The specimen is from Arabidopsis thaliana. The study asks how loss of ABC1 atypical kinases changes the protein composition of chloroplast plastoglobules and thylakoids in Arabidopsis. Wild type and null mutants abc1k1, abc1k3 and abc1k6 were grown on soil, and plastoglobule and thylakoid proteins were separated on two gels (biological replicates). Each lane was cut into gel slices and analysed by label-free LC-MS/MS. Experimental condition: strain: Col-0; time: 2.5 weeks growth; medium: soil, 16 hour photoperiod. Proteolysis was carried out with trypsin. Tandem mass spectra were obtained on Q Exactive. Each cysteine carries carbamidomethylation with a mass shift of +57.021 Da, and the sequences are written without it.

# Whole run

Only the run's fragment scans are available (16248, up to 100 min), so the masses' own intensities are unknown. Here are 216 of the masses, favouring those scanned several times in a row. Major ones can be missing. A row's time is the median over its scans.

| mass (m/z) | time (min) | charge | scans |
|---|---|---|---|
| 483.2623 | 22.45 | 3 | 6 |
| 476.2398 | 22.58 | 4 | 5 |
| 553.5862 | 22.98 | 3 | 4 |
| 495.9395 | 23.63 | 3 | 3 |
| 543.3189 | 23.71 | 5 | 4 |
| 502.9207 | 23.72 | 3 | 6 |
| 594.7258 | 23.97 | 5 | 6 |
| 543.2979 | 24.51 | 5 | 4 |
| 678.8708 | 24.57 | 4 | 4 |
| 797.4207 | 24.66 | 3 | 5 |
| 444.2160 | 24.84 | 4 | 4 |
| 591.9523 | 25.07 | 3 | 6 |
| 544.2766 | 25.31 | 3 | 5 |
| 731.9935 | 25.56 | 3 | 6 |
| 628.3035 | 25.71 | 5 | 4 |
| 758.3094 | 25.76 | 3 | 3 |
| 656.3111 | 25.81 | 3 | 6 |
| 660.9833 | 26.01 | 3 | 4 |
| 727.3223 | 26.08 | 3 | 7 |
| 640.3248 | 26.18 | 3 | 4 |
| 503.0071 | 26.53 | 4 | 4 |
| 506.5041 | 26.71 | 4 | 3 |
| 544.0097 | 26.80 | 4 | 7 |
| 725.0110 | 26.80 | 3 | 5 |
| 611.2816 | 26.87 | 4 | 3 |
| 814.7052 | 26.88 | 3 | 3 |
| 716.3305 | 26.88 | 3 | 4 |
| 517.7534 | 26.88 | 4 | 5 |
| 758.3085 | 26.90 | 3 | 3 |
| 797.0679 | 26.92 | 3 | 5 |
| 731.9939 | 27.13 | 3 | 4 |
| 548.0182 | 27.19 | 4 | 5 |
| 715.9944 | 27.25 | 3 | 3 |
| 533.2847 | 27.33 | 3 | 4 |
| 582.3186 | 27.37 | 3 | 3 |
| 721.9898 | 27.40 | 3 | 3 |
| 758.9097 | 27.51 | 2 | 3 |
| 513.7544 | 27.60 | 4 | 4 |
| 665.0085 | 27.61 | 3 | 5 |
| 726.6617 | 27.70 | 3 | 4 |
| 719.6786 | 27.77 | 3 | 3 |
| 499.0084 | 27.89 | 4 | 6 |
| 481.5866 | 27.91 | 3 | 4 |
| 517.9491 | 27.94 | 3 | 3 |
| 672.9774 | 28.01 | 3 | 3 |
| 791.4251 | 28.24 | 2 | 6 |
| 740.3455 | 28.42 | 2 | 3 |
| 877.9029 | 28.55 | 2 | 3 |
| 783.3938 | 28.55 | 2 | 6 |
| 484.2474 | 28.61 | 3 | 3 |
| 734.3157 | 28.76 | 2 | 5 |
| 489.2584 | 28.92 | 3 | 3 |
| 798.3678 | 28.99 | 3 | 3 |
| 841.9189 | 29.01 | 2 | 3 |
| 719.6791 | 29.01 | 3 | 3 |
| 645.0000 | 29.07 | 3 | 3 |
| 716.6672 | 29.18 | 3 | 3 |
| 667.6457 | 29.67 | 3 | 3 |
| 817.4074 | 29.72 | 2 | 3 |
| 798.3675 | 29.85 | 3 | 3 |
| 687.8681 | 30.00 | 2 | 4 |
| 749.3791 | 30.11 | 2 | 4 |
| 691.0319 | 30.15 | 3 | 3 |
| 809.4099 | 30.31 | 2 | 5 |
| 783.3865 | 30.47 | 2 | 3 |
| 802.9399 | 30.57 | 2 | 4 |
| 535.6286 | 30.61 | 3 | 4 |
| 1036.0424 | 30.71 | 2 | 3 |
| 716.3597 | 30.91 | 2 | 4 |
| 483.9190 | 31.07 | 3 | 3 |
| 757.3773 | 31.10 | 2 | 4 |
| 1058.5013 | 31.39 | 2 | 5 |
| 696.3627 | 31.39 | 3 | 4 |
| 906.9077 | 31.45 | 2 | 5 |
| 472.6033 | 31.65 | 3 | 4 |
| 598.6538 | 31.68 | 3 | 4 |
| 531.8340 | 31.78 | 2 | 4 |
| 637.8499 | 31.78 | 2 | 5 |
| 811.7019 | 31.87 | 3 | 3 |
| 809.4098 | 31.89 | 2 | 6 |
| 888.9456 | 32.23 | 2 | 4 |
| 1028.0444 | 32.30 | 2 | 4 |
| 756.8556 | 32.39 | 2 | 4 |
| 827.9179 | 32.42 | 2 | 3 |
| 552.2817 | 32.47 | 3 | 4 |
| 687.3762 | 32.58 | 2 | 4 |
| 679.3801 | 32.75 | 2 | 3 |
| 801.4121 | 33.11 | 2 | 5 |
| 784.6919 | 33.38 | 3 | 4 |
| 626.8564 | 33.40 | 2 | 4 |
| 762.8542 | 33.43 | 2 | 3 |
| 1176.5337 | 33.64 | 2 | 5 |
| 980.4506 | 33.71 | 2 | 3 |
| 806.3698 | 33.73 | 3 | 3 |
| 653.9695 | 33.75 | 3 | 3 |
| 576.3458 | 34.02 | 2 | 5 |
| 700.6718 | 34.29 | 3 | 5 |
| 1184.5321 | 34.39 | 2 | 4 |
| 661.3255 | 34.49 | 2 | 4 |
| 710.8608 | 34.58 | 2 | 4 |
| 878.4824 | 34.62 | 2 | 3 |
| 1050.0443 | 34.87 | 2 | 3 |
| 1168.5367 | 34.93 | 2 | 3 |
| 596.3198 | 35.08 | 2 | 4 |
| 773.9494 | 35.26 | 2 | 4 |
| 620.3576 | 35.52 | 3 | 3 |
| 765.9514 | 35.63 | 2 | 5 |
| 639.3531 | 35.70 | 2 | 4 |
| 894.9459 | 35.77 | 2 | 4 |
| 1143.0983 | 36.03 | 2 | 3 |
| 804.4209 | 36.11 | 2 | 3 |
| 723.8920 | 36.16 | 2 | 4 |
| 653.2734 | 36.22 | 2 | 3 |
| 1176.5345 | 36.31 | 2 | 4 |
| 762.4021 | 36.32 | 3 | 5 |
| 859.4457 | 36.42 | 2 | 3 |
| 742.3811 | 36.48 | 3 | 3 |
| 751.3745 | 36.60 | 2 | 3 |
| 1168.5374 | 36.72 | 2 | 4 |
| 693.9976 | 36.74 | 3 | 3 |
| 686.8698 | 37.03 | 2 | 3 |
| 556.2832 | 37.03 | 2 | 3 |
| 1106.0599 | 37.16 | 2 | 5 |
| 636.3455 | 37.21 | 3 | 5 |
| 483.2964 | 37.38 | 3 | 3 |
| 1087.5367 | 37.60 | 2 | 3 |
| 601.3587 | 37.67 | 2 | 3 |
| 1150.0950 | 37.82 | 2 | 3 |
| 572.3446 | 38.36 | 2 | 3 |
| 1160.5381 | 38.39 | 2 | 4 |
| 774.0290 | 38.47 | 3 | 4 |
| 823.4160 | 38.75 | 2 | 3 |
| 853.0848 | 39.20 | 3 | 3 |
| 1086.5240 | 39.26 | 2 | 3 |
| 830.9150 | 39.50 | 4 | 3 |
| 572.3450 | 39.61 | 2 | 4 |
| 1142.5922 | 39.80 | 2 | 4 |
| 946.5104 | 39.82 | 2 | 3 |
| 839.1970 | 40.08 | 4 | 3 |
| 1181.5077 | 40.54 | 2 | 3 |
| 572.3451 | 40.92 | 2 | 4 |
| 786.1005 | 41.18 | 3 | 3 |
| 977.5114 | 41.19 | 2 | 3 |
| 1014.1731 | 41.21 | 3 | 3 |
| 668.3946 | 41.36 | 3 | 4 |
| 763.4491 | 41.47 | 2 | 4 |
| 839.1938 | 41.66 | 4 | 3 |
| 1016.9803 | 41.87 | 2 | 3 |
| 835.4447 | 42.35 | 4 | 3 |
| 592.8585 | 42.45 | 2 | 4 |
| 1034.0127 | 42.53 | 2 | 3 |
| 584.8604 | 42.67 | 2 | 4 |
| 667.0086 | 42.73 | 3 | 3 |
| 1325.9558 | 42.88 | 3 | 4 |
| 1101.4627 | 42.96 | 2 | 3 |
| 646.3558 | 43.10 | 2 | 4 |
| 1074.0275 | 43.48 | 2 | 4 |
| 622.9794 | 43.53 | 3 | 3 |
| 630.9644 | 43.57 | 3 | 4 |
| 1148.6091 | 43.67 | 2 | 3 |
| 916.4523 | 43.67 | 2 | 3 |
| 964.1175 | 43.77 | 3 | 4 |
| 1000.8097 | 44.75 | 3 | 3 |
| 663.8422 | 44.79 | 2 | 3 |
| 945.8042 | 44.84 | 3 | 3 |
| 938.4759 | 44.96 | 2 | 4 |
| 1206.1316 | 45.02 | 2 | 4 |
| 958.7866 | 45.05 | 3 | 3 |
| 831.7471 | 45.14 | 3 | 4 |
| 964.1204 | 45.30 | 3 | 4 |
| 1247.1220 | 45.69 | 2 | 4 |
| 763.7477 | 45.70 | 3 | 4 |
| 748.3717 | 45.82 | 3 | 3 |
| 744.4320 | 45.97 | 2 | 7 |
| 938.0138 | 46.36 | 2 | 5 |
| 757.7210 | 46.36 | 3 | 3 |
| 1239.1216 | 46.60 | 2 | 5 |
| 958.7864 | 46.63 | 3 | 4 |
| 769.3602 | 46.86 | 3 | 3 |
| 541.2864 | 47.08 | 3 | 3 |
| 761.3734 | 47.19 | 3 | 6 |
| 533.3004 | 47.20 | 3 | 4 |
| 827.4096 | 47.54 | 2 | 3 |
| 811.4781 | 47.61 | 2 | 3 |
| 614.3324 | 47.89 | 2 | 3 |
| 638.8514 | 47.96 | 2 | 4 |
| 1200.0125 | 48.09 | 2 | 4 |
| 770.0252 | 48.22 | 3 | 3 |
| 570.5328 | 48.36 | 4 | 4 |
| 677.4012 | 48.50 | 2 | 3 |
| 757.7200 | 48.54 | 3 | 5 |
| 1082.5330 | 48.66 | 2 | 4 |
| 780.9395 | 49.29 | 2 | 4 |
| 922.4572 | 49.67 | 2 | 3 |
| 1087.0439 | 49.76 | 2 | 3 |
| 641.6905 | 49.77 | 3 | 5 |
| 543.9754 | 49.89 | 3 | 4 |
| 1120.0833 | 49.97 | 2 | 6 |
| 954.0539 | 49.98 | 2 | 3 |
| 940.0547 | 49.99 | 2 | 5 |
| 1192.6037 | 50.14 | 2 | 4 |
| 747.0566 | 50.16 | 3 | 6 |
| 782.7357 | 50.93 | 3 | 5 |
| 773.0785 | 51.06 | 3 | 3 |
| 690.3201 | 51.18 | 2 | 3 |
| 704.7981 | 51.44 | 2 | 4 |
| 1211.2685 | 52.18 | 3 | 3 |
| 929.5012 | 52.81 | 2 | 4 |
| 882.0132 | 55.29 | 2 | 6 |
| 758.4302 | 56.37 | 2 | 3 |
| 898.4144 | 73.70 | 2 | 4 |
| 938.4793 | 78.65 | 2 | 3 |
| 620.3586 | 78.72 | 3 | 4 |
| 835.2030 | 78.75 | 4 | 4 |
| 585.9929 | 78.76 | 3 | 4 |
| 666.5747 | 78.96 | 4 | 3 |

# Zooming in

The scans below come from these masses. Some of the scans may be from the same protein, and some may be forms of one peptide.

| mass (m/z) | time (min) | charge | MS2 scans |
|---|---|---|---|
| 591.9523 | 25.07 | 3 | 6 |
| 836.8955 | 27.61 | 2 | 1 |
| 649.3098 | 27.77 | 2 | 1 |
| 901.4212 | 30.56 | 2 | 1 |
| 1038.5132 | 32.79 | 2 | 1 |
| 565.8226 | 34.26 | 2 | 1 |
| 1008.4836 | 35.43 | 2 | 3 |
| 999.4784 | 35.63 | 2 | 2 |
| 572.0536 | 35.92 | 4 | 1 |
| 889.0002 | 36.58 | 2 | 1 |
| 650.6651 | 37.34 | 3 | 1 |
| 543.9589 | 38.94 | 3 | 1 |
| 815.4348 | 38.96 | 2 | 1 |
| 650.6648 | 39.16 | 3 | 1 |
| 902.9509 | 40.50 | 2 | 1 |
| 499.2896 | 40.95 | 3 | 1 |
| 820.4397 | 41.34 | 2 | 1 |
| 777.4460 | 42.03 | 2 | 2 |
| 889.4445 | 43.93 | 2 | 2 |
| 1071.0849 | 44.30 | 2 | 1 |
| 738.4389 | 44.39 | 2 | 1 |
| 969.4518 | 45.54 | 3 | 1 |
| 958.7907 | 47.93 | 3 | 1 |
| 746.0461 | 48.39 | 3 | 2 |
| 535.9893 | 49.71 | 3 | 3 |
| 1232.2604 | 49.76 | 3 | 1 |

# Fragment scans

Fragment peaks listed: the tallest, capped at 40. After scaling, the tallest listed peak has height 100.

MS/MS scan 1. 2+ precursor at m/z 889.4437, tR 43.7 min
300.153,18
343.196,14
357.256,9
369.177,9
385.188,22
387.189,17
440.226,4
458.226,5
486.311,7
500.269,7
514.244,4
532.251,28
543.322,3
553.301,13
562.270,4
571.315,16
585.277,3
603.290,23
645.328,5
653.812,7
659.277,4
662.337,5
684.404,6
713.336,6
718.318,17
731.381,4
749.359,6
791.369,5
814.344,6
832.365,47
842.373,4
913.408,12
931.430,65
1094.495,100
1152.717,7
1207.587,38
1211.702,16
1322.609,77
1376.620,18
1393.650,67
Matched peaks:
385.19 → y_4+
532.25 → y_5+
603.29 → y_6+
718.32 → y_7+
832.37 → y_8+
931.43 → y_9+
1094.50 → y_10+
1207.59 → y_11+
1322.61 → y_12+
1393.65 → y_13+
571.32 → b_6+
684.40 → b_7+
514.24 → y_5-H2O+
585.28 → y_6-H2O+
814.34 → y_8-H2O+
913.41 → y_9-H2O+
1376.62 → y_13-NH3+
553.30 → b_6-H2O+
387.19 → internal SLAD
Potential peptides: {"LASLADLYVNDAFGTAH": "secure, 99%"}
Protein: Phosphoglycerate kinase 1, chloroplastic (PGK1, Q9LD57) (or a close relative)

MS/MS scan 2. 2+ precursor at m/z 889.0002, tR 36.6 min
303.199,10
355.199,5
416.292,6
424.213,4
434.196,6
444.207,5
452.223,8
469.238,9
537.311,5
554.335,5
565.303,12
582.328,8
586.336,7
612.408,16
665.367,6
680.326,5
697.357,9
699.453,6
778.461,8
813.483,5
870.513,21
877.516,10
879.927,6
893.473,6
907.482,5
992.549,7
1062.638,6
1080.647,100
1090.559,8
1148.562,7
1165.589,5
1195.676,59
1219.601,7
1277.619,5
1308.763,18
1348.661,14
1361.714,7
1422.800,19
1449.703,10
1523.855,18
Matched peaks:
303.20 → y_3+
416.29 → y_4+
612.41 → y_6+
699.45 → y_7+
813.48 → y_8+
870.51 → y_9+
1080.65 → y_11+
1195.68 → y_12+
1308.76 → y_13+
1422.80 → y_14+
1523.86 → y_15+
355.20 → b_4+
469.24 → b_5+
582.33 → b_6+
697.36 → b_7+
907.48 → b_9+
1165.59 → b_12+
1361.71 → b_14+
1062.64 → y_11-H2O+
452.22 → b_5-NH3+
565.30 → b_6-NH3+
680.33 → b_7-NH3+
1148.56 → b_12-NH3+
554.34 → a_6+
Potential peptides: {"GPVTNIDPIGNSPVIVGK": "secure, 99%"}
Protein: Hydroxyproline O-arabinosyltransferase 1 (HPAT1, Q8W4E6)

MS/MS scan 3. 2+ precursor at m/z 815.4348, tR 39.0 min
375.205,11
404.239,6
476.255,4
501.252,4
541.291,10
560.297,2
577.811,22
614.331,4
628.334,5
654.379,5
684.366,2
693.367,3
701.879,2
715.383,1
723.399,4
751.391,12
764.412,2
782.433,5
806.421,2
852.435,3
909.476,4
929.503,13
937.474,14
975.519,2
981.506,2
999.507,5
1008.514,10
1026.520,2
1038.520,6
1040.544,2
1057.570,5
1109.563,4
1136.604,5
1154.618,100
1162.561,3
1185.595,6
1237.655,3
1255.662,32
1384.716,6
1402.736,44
Matched peaks:
404.24 → y_3+
541.29 → y_4+
654.38 → y_5+
782.43 → y_6+
929.50 → y_7+
1057.57 → y_8+
1154.62 → y_9+
577.81 → y_9++
1255.66 → y_10+
628.33 → y_10++
1402.74 → y_11+
701.88 → y_11++
375.21 → b_3+
476.26 → b_4+
1040.54 → y_8-NH3+
1237.66 → y_10-H2O+
1384.72 → y_11-H2O+
693.37 → y_11-NH3++
806.42 → precursor-H2O++
501.25 → internal PQFQ
614.33 → internal PQFQL
751.39 → internal PQFQLH
Potential peptides: {"NIFTPQFQLHWAK": "secure, 99%"}
Protein: SOUL heme-binding family protein (HBP5, F4K452)

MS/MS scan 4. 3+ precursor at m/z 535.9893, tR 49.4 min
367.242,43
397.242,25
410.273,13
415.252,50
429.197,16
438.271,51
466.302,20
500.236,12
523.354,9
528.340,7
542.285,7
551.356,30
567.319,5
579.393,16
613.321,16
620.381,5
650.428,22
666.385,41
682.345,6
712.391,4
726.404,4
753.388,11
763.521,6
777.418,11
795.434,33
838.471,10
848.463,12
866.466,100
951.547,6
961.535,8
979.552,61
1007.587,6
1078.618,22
Matched peaks:
415.25 → y_4+
528.34 → y_5+
466.30 → b_5+
579.39 → b_6+
650.43 → b_7+
763.52 → b_8+
1007.59 → b_10+
1078.62 → b_11+
397.24 → y_4-H2O+
429.20 → internal ALDE
438.27 → internal PGVIA
551.36 → internal PGVIAL
Potential peptides: {"VLPGVIALDEAIPVTV": "probable, 90%"}
Protein: Phosphoglycerate kinase 1, chloroplastic (PGK1, Q9LD57)

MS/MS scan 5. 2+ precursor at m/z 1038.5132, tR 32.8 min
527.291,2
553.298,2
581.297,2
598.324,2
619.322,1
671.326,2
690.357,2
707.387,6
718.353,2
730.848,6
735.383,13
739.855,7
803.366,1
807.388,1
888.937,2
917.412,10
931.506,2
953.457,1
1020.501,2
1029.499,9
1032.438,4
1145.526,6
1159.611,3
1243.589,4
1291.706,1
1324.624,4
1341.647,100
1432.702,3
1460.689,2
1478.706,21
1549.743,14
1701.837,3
Matched peaks:
803.37 → y_7+
917.41 → y_8+
1032.44 → y_9+
1145.53 → y_10+
1341.65 → y_12+
671.33 → y_12++
1478.71 → y_13+
739.86 → y_13++
1549.74 → y_14+
888.94 → y_16++
953.46 → y_17++
527.29 → b_5+
598.32 → b_6+
735.38 → b_7+
931.51 → b_9+
1159.61 → b_11+
1701.84 → b_16+
1324.62 → y_12-NH3+
1460.69 → y_13-H2O+
730.85 → y_13-H2O++
581.30 → b_6-NH3+
718.35 → b_7-NH3+
707.39 → a_7+
1029.50 → precursor-H2O++
Potential peptides: {"GLENLAHPVLDNAQNDAER": "secure, 99%"}
Protein: Glutamate NMDA receptor subunit epsilon-1, putative (DUF3598) (BFA1, F4J1U2)

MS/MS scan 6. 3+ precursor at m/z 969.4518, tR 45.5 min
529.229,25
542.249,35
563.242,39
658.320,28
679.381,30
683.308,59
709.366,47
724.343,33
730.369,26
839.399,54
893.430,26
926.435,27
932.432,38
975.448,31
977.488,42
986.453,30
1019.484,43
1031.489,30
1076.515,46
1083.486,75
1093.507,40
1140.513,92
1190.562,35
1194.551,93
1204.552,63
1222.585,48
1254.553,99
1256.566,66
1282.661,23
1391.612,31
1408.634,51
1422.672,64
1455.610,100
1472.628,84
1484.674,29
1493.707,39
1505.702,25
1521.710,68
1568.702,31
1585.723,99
Matched peaks:
683.31 → y_5+
839.40 → y_7+
1083.49 → y_9+
542.25 → y_9++
1140.51 → y_10+
1254.55 → y_11+
1472.63 → y_12+
1585.72 → y_13+
563.24 → b_5+
1019.48 → y_9-CH4SO+
1076.52 → y_10-CH4SO+
1190.56 → y_11-CH4SO+
1408.63 → y_12-CH4SO+
1455.61 → y_12-NH3+
1521.71 → y_13-CH4SO+
1568.70 → y_13-NH3+
658.32 → b_6-H2O+
975.45 → b_9-H2O+
1204.55 → b_11-H2O+
Potential peptides: {"TFNEALDTTQTVIW(diox)NGPM(ox)GVFEMEK": "outside chance, 35%"}
Protein: Phosphoglycerate kinase 1, chloroplastic (PGK1, Q9LD57), if the peptide is right

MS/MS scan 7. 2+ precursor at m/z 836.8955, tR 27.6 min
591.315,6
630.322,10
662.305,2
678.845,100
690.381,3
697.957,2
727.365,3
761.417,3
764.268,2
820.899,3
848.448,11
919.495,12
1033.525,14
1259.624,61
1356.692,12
Matched peaks:
591.32 → y_5+
690.38 → y_6+
761.42 → y_7+
848.45 → y_8+
919.50 → y_9+
1033.53 → y_10+
1259.62 → y_12+
630.32 → y_12++
1356.69 → y_13+
678.85 → y_13++
Potential peptides: {"SDNPPENASAVTEVSR": "secure, 99%"}
Protein: Transcription factor MAMYB (MAMYB, Q9ASQ2)

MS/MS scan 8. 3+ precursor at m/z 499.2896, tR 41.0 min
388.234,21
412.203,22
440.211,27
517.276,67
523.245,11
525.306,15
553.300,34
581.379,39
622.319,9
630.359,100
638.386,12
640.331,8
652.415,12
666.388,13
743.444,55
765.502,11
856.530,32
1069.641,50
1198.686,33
Matched peaks:
388.23 → y_3+
517.28 → y_4+
630.36 → y_5+
743.44 → y_6+
856.53 → y_7+
1069.64 → y_10+
1198.69 → y_11+
640.33 → b_7+
622.32 → b_7-H2O+
553.30 → internal PEGGVL
Potential peptides: {"SLPEGGVLLLENVR": "secure, 99%"}
Protein: Phosphoglycerate kinase 1, chloroplastic (PGK1, Q9LD57) (or a close relative)

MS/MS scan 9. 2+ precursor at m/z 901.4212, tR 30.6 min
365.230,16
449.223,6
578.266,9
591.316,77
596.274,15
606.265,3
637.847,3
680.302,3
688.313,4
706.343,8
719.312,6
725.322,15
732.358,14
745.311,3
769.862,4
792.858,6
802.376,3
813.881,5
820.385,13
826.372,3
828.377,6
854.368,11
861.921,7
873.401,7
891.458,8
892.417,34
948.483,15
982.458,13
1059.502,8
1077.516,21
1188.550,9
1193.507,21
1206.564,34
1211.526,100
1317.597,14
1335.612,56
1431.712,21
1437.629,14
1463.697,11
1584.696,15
Matched peaks:
591.32 → y_5+
706.34 → y_6+
820.39 → y_7+
948.48 → y_8+
1077.52 → y_9+
1206.56 → y_10+
1335.61 → y_11+
1463.70 → y_12+
732.36 → y_12++
813.88 → y_13++
596.27 → b_4+
725.32 → b_5+
854.37 → b_6+
982.46 → b_7+
1211.53 → b_9+
606.27 → b_9++
1437.63 → b_11+
719.31 → b_11++
1584.70 → b_12+
792.86 → b_12++
828.38 → b_13++
802.38 → y_7-H2O+
1059.50 → y_9-H2O+
1188.55 → y_10-H2O+
1317.60 → y_11-H2O+
449.22 → b_3-H2O+
578.27 → b_4-H2O+
1193.51 → b_9-H2O+
892.42 → precursor-H2O++
Potential peptides: {"(fo)-FYKEEEKNDPEFAK": "probable, 90%"}
Protein: Phosphoglycerate kinase 1, chloroplastic (PGK1, Q9LD57)

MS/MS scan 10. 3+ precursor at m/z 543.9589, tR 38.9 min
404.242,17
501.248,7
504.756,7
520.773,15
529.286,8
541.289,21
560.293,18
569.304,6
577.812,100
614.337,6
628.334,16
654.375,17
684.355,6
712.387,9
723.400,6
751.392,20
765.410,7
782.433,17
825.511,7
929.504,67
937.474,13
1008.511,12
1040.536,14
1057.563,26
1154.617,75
The same neutral mass as scan 3, in a different charge state and at about the same time. The peaks in common include that scan's y_4+, y_5+, y_6+, y_7+, y_8+, y_9+, y_9++ and y_10++.
Matched peaks:
541.29 → y_4+
654.38 → y_5+
782.43 → y_6+
929.50 → y_7+
1057.56 → y_8+
529.29 → y_8++
1154.62 → y_9+
577.81 → y_9++
628.33 → y_10++
765.41 → y_6-NH3+
1040.54 → y_8-NH3+
520.77 → y_8-NH3++
569.30 → y_9-NH3++
501.25 → internal PQFQ
614.34 → internal PQFQL
751.39 → internal PQFQLH
Potential peptides: {"NIFTPQFQLHWAK": "secure, 99%"}
Protein: SOUL heme-binding family protein (HBP5, F4K452)

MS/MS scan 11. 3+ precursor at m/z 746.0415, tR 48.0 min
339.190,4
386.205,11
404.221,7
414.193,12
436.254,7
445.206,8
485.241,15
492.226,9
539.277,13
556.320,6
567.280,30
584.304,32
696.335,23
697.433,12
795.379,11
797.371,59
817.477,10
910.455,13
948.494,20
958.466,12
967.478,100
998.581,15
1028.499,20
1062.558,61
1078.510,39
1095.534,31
Matched peaks:
404.22 → y_3+
567.28 → y_4+
797.37 → y_6+
910.46 → y_7+
967.48 → y_8+
1095.53 → y_9+
414.19 → b_4+
485.24 → b_5+
584.30 → b_6+
1028.50 → b_10+
386.21 → y_3-H2O+
1078.51 → y_9-NH3+
Potential peptides: {"NGLEAVIESDLQGLTEYEQK": "secure, 99%"}
Protein: Malate dehydrogenase, chloroplastic (At3g47520, Q9SN86)

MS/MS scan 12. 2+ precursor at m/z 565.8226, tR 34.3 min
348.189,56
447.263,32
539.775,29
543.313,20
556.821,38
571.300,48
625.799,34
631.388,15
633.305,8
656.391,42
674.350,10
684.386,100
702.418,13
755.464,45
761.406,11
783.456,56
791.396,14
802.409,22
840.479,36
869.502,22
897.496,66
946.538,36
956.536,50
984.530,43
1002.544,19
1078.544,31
Matched peaks:
348.19 → y_4+
447.26 → y_5+
631.39 → y_7+
702.42 → y_8+
946.54 → y_10+
571.30 → b_5+
684.39 → b_6+
783.46 → b_7+
840.48 → b_8+
897.50 → b_9+
984.53 → b_10+
543.31 → y_6-NH3+
656.39 → a_6+
755.46 → a_7+
869.50 → a_9+
956.54 → a_10+
556.82 → precursor-H2O++
Potential peptides: {"(fo)-RPFAAIVGGSK": "probable, 85%"}
Protein: Phosphoglycerate kinase 1, chloroplastic (PGK1, Q9LD57) (or a close relative)

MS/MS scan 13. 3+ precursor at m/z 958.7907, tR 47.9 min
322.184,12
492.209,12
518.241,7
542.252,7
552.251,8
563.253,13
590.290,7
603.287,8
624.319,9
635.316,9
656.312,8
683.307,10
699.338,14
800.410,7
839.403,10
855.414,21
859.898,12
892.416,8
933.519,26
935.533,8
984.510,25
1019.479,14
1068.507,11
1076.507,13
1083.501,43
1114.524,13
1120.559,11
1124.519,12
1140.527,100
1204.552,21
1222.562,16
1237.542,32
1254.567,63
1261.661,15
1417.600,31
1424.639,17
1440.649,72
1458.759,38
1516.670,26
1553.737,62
Matched peaks:
683.31 → y_5+
839.40 → y_7+
1083.50 → y_9+
542.25 → y_9++
1140.53 → y_10+
1254.57 → y_11+
1440.65 → y_12+
1553.74 → y_13+
492.21 → b_4+
563.25 → b_5+
892.42 → b_8+
1222.56 → b_11+
518.24 → y_4-H2O+
1237.54 → y_11-NH3+
1204.55 → b_11-H2O+
Potential peptides: {"TFNEALDTTQTVIWNGPM(ox)GVFEMEK": "outside chance, 30%", "TFNEALDTTQTVIWNGPMGVFEM(ox)EK": "outside chance, 5%"}
These differ only in where the modification sits.
Protein: Phosphoglycerate kinase 1, chloroplastic (PGK1, Q9LD57), if the peptide is right

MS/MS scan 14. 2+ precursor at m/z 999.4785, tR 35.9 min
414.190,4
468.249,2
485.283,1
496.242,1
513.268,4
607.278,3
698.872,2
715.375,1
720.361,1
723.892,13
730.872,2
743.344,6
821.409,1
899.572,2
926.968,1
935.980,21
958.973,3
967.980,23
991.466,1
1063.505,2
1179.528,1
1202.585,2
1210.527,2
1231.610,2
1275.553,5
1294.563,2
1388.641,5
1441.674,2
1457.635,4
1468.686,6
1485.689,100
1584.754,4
Matched peaks:
607.28 → y_5+
720.36 → y_6+
821.41 → y_7+
1063.51 → y_9+
1275.55 → y_11+
1388.64 → y_12+
1485.69 → y_13+
743.34 → y_13++
1584.75 → y_14+
414.19 → b_4+
513.27 → b_5+
496.24 → b_5-NH3+
Potential peptides: {"ADLNVPLD(-h2o)DNQTITDDTR": "outside chance, 20%", "ADLNVPLDD(-h2o)NQTITDDTR": "outside chance, 20%"}
These differ only in where the modification sits.
Protein: Phosphoglycerate kinase 1, chloroplastic (PGK1, Q9LD57), if the peptide is right

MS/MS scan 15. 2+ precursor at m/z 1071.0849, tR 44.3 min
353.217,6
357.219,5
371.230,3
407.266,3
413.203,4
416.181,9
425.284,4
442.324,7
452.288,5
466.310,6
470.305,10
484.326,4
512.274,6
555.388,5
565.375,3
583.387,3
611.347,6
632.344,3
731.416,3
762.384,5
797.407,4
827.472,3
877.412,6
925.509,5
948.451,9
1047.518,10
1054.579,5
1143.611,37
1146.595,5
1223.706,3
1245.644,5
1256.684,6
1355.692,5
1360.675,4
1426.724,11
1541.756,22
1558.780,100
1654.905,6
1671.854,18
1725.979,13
Matched peaks:
416.18 → y_4+
762.38 → y_7+
877.41 → y_8+
948.45 → y_9+
1047.52 → y_10+
1146.60 → y_11+
1245.64 → y_12+
1360.68 → y_13+
1558.78 → y_15+
1671.85 → y_16+
357.22 → b_4+
470.31 → b_5+
583.39 → b_6+
1725.98 → b_17+
1541.76 → y_15-NH3+
452.29 → b_5-H2O+
565.38 → b_6-H2O+
555.39 → a_6+
413.20 → internal PTDV
512.27 → internal PTDVV
611.35 → internal PTDVVV
Potential peptides: {"GVSLLLPTDVVVADKFAPDAN": "secure, 99%"}
Protein: Phosphoglycerate kinase 1, chloroplastic (PGK1, Q9LD57)

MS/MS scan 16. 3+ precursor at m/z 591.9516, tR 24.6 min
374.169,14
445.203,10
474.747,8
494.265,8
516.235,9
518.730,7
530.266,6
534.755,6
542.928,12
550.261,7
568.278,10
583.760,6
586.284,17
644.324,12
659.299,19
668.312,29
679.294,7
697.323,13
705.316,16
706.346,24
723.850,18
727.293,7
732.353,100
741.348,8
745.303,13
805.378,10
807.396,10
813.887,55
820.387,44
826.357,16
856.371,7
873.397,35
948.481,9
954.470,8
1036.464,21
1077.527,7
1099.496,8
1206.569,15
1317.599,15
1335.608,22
Against scan 9, this peptide measures about 27.99 Da lighter. Recurring here: that scan's y_6+, y_7+, y_8+, y_9+, y_10+, y_11+, y_12++ and y_13++. Shifted by that mass, divided by the ion's charge: that scan's b_4+ to 568.28, b_5+ to 697.32, b_6+ to 826.36, b_7+ to 954.47, b_11++ to 705.32.
Matched peaks:
494.27 → y_4+
706.35 → y_6+
820.39 → y_7+
948.48 → y_8+
474.75 → y_8++
1077.53 → y_9+
1206.57 → y_10+
1335.61 → y_11+
668.31 → y_11++
732.35 → y_12++
813.89 → y_13++
542.93 → y_13+++
568.28 → b_4+
697.32 → b_5+
826.36 → b_6+
954.47 → b_7+
534.76 → b_8++
705.32 → b_11++
530.27 → y_9-H2O++
1317.60 → y_11-H2O+
659.30 → y_11-H2O++
723.85 → y_12-NH3++
550.26 → b_4-H2O+
583.76 → b_9-NH3++
805.38 → b_13-H2O++
586.28 → precursor-NH3+++
516.24 → internal KEEE
Potential peptides: {"FYKEEEKNDPEFAK": "favoured, 75%", "FYKEEEKNEPDFAK": "outside chance, 20%"}
The evidence is split between these peptides.
Protein: Phosphoglycerate kinase 1, chloroplastic (PGK1, Q9LD57), if the peptide is right

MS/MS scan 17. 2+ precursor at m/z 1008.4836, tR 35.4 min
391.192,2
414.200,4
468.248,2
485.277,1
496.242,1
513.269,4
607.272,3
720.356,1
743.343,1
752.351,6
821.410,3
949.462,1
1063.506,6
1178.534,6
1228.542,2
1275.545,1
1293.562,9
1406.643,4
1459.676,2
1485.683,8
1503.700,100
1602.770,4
Matched peaks:
391.19 → y_3+
607.27 → y_5+
720.36 → y_6+
821.41 → y_7+
949.46 → y_8+
1063.51 → y_9+
1178.53 → y_10+
1293.56 → y_11+
1406.64 → y_12+
1503.70 → y_13+
752.35 → y_13++
1602.77 → y_14+
414.20 → b_4+
513.27 → b_5+
1275.55 → y_11-H2O+
1485.68 → y_13-H2O+
743.34 → y_13-H2O++
496.24 → b_5-NH3+
485.28 → a_5+
Potential peptides: {"ADLNVPLDDNQTITDDTR": "secure, 99%"}
Protein: Phosphoglycerate kinase 1, chloroplastic (PGK1, Q9LD57)

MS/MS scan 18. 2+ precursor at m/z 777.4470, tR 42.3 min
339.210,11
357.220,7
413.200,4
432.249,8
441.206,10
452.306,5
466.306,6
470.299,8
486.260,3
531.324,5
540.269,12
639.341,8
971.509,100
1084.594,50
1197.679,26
Matched peaks:
432.25 → y_4+
531.32 → y_5+
971.51 → y_9+
486.26 → y_9++
1084.59 → y_10+
1197.68 → y_11+
357.22 → b_4+
470.30 → b_5+
339.21 → b_4-H2O+
540.27 → internal PT(fo)DVV
639.34 → internal PT(fo)DVVV
Potential peptides: {"GVSLLLPT(fo)DVVVADK": "outside chance, 35%"}
Protein: Phosphoglycerate kinase 1, chloroplastic (PGK1, Q9LD57), if the peptide is right

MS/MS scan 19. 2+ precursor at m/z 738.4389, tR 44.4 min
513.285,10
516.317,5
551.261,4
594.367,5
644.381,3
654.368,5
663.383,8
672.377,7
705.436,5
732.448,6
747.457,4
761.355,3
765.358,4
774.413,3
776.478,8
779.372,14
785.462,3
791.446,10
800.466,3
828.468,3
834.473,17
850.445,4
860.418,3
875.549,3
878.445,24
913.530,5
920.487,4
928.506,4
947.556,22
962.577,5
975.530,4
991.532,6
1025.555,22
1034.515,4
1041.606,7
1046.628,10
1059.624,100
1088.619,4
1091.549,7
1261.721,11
Matched peaks:
705.44 → y_6+
776.48 → y_7+
875.55 → y_8+
962.58 → y_9+
1059.62 → y_10+
594.37 → y_11++
828.47 → b_8+
975.53 → b_9+
1088.62 → b_10+
1041.61 → y_10-H2O+
Potential peptides: {"(fo)-FLKPSVAGFLLQK": "probable, 85%"}
Protein: Phosphoglycerate kinase 1, chloroplastic (PGK1, Q9LD57) (or a close relative)

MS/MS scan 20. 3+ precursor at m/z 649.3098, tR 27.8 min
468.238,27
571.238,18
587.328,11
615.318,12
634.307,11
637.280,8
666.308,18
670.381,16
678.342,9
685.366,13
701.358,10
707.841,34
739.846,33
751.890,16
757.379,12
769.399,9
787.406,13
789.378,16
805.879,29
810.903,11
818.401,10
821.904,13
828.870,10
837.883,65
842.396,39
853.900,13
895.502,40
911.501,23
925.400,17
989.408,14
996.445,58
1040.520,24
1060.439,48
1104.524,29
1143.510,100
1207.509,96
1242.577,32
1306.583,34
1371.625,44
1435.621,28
Matched peaks:
842.40 → y_7+
666.31 → y_11++
739.85 → y_12++
789.38 → y_13++
853.90 → y_14++
615.32 → b_5+
1104.52 → b_9+
837.88 → b_14++
1242.58 → y_10-H2O+
634.31 → y_11-CH4SO++
707.84 → y_12-CH4SO++
757.38 → y_13-CH4SO++
821.90 → y_14-CH4SO++
1040.52 → b_9-CH4SO+
828.87 → b_14-H2O++
571.24 → internal PTQED
Potential peptides: {"(pyro)-QKEVFAM(ox)RDPTQEDPR": "probable, 90%"}
Protein: Succinate--CoA ligase [ADP-forming] subunit beta, mitochondrial (At2g20420, O82662)

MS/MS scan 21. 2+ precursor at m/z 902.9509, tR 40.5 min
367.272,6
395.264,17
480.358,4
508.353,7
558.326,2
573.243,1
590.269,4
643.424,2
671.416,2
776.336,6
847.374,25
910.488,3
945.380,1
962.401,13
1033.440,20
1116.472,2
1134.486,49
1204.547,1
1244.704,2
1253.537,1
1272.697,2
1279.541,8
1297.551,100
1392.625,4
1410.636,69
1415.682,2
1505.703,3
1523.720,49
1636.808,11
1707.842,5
Matched peaks: nothing assigned
Potential peptides: no reliable match

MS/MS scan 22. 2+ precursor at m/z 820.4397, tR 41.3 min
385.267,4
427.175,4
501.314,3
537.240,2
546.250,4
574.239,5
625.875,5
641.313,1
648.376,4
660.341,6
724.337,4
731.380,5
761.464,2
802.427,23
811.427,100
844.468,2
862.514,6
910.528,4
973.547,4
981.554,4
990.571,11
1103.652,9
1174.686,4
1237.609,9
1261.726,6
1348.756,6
Matched peaks:
501.31 → y_5+
648.38 → y_6+
761.46 → y_7+
862.51 → y_8+
990.57 → y_9+
1103.65 → y_10+
1174.69 → y_11+
1261.73 → y_12+
1348.76 → y_13+
537.24 → b_6+
973.55 → y_9-NH3+
811.43 → precursor-H2O++
Potential peptides: {"GYASSAIQTLFTGPVK": "secure, 99%"}
Protein: B3 domain-containing transcription factor VRN1 (VRN1, Q8L3W1)

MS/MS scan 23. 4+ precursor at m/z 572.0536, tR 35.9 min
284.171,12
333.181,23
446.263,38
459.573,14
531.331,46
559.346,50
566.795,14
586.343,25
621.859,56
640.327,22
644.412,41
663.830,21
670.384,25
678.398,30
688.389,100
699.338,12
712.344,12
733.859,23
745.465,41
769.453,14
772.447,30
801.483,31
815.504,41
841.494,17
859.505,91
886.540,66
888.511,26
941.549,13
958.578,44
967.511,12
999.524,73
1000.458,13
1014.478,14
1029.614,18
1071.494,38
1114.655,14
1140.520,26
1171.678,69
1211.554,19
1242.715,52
Matched peaks:
333.18 → y_3+
446.26 → y_4+
559.35 → y_5+
688.39 → y_6+
801.48 → y_7+
888.51 → y_8+
967.51 → b_10+
663.83 → b_15++
699.34 → b_16++
670.38 → y_6-H2O+
941.55 → y_9-H2O+
999.52 → y_10-NH3+
733.86 → b_17-H2O++
Potential peptides: {"VGVAGVM(ox)SHISTGGGASLELLEGK": "probable, 90%"}
Protein: Phosphoglycerate kinase 1, chloroplastic (PGK1, Q9LD57) (or a close relative)

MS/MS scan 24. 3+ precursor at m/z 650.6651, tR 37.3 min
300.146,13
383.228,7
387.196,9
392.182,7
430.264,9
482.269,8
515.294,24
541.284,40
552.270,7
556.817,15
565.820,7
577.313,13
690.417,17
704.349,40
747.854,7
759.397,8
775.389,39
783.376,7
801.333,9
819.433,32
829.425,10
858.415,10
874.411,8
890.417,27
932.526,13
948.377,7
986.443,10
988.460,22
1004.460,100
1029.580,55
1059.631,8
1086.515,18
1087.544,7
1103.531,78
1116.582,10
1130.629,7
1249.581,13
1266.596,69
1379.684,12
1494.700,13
Matched peaks:
704.35 → y_6+
775.39 → y_7+
890.42 → y_8+
1004.46 → y_9+
1103.53 → y_10+
552.27 → y_10++
1266.60 → y_11+
1379.68 → y_12+
1494.70 → y_13+
747.85 → y_13++
783.38 → y_14++
986.44 → y_9-H2O+
392.18 → internal DLY
Potential peptides: {"LASLADLYVNDAFGTAH(ox)R": "outside chance, 30%"}
Protein: Phosphoglycerate kinase 1, chloroplastic (PGK1, Q9LD57) (or a close relative), if the peptide is right

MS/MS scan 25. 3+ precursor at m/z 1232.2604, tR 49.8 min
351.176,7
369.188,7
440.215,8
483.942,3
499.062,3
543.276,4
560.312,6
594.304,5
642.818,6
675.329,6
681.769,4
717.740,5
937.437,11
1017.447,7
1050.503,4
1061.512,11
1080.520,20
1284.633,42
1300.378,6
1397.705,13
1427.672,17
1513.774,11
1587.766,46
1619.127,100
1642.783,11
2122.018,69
Matched peaks:
560.31 → y_5+
675.33 → y_6+
937.44 → y_8+
1050.50 → y_9+
1284.63 → y_11+
642.82 → y_11++
1397.71 → y_12+
2122.02 → y_18+
1061.51 → y_18++
543.28 → y_5-NH3+
440.22 → b_5-H2O+
Potential peptides: {"EVASAPSTVNM(ox)EELVGFLYEDLPHLFDDQGIDK": "uncertain, 60%"}
Protein: SOUL heme-binding family protein (HBP5, F4K452), if the peptide is right

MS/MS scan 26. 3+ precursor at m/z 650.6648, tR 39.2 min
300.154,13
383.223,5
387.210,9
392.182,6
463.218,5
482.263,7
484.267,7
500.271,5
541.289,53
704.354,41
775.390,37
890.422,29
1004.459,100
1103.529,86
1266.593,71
Matched peaks: nothing assigned
Potential peptides: unassigned

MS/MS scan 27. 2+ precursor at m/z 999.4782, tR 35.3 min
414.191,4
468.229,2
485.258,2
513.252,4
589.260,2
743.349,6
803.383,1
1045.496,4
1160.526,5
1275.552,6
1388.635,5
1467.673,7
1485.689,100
Matched peaks:
589.26 → y_5+
1045.50 → y_9+
1160.53 → y_10+
1275.55 → y_11+
1388.64 → y_12+
1485.69 → y_13+
743.35 → y_13++
1467.67 → y_13-H2O+
Potential peptides: {"ADLNVPLDDNQTITD(-h2o)DTR": "outside chance, 15%", "ADLNVPLDDNQTITDD(-h2o)TR": "outside chance, 15%"}
These differ only in where the modification sits.
Protein: Phosphoglycerate kinase 1, chloroplastic (PGK1, Q9LD57), if the peptide is right

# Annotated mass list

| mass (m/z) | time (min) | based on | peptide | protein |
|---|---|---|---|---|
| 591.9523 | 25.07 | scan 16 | FYKEEEKNDPEFAK (uncertain) | PGK1, if the peptide is right |
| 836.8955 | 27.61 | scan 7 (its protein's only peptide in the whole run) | SDNPPENASAVTEVSR | MAMYB (rests on one peptide) |
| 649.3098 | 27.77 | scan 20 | (pyro)-QKEVFAM(ox)RDPTQEDPR | At2g20420 |
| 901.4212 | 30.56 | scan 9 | (fo)-FYKEEEKNDPEFAK | PGK1 |
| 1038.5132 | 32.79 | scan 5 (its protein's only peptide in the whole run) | GLENLAHPVLDNAQNDAER | BFA1 (rests on one peptide) |
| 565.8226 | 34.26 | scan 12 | (fo)-RPFAAIVGGSK | PGK1 (or a close relative) |
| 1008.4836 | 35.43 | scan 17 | ADLNVPLDDNQTITDDTR | PGK1 |
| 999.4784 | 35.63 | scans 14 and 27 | ADLNVPLD(-h2o)DNQTITDDTR (only a guess) | PGK1, if the peptide is right |
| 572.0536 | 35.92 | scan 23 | VGVAGVM(ox)SHISTGGGASLELLEGK | PGK1 (or a close relative) |
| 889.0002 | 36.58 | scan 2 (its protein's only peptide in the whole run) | GPVTNIDPIGNSPVIVGK | HPAT1 (rests on one peptide) |
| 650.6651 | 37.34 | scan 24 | LASLADLYVNDAFGTAH(ox)R (only a guess) | PGK1 (or a close relative), if the peptide is right |
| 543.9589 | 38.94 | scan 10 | NIFTPQFQLHWAK | HBP5 |
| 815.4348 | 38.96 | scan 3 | NIFTPQFQLHWAK | HBP5 |
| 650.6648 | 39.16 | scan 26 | unassigned | - |
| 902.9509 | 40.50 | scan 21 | unassigned | - |
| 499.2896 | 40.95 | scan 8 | SLPEGGVLLLENVR | PGK1 (or a close relative) |
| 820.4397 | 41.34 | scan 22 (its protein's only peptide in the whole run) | GYASSAIQTLFTGPVK | VRN1 (rests on one peptide) |
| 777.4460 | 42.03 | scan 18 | GVSLLLPT(fo)DVVVADK (only a guess) | PGK1, if the peptide is right |
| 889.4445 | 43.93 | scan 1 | LASLADLYVNDAFGTAH | PGK1 (or a close relative) |
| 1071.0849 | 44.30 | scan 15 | GVSLLLPTDVVVADKFAPDAN | PGK1 |
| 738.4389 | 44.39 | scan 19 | (fo)-FLKPSVAGFLLQK | PGK1 (or a close relative) |
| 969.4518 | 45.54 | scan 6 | TFNEALDTTQTVIW(diox)NGPM(ox)GVFEMEK (only a guess) | PGK1, if the peptide is right |
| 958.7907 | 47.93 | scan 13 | TFNEALDTTQTVIWNGPM(ox)GVFEMEK (only a guess) | PGK1, if the peptide is right |
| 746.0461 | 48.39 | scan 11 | NGLEAVIESDLQGLTEYEQK | At3g47520 |
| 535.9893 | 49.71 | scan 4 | VLPGVIALDEAIPVTV | PGK1 |
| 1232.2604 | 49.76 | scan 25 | EVASAPSTVNM(ox)EELVGFLYEDLPHLFDDQGIDK (uncertain) | HBP5, if the peptide is right |

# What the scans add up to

- Scans 1, 4, 8, 9, 12, 15, 17, 19 and 23: 9 peptides of Phosphoglycerate kinase 1, chloroplastic (PGK1, Q9LD57). These scans cover residues 99-116, 184-211, 213-229, 241-253, 267-277, 337-357 and 442-481 of its 481 residues. 5 of the peptides could also come from a close relative. Scans 6, 13, 14, 16, 18, 24 and 27 may belong here too.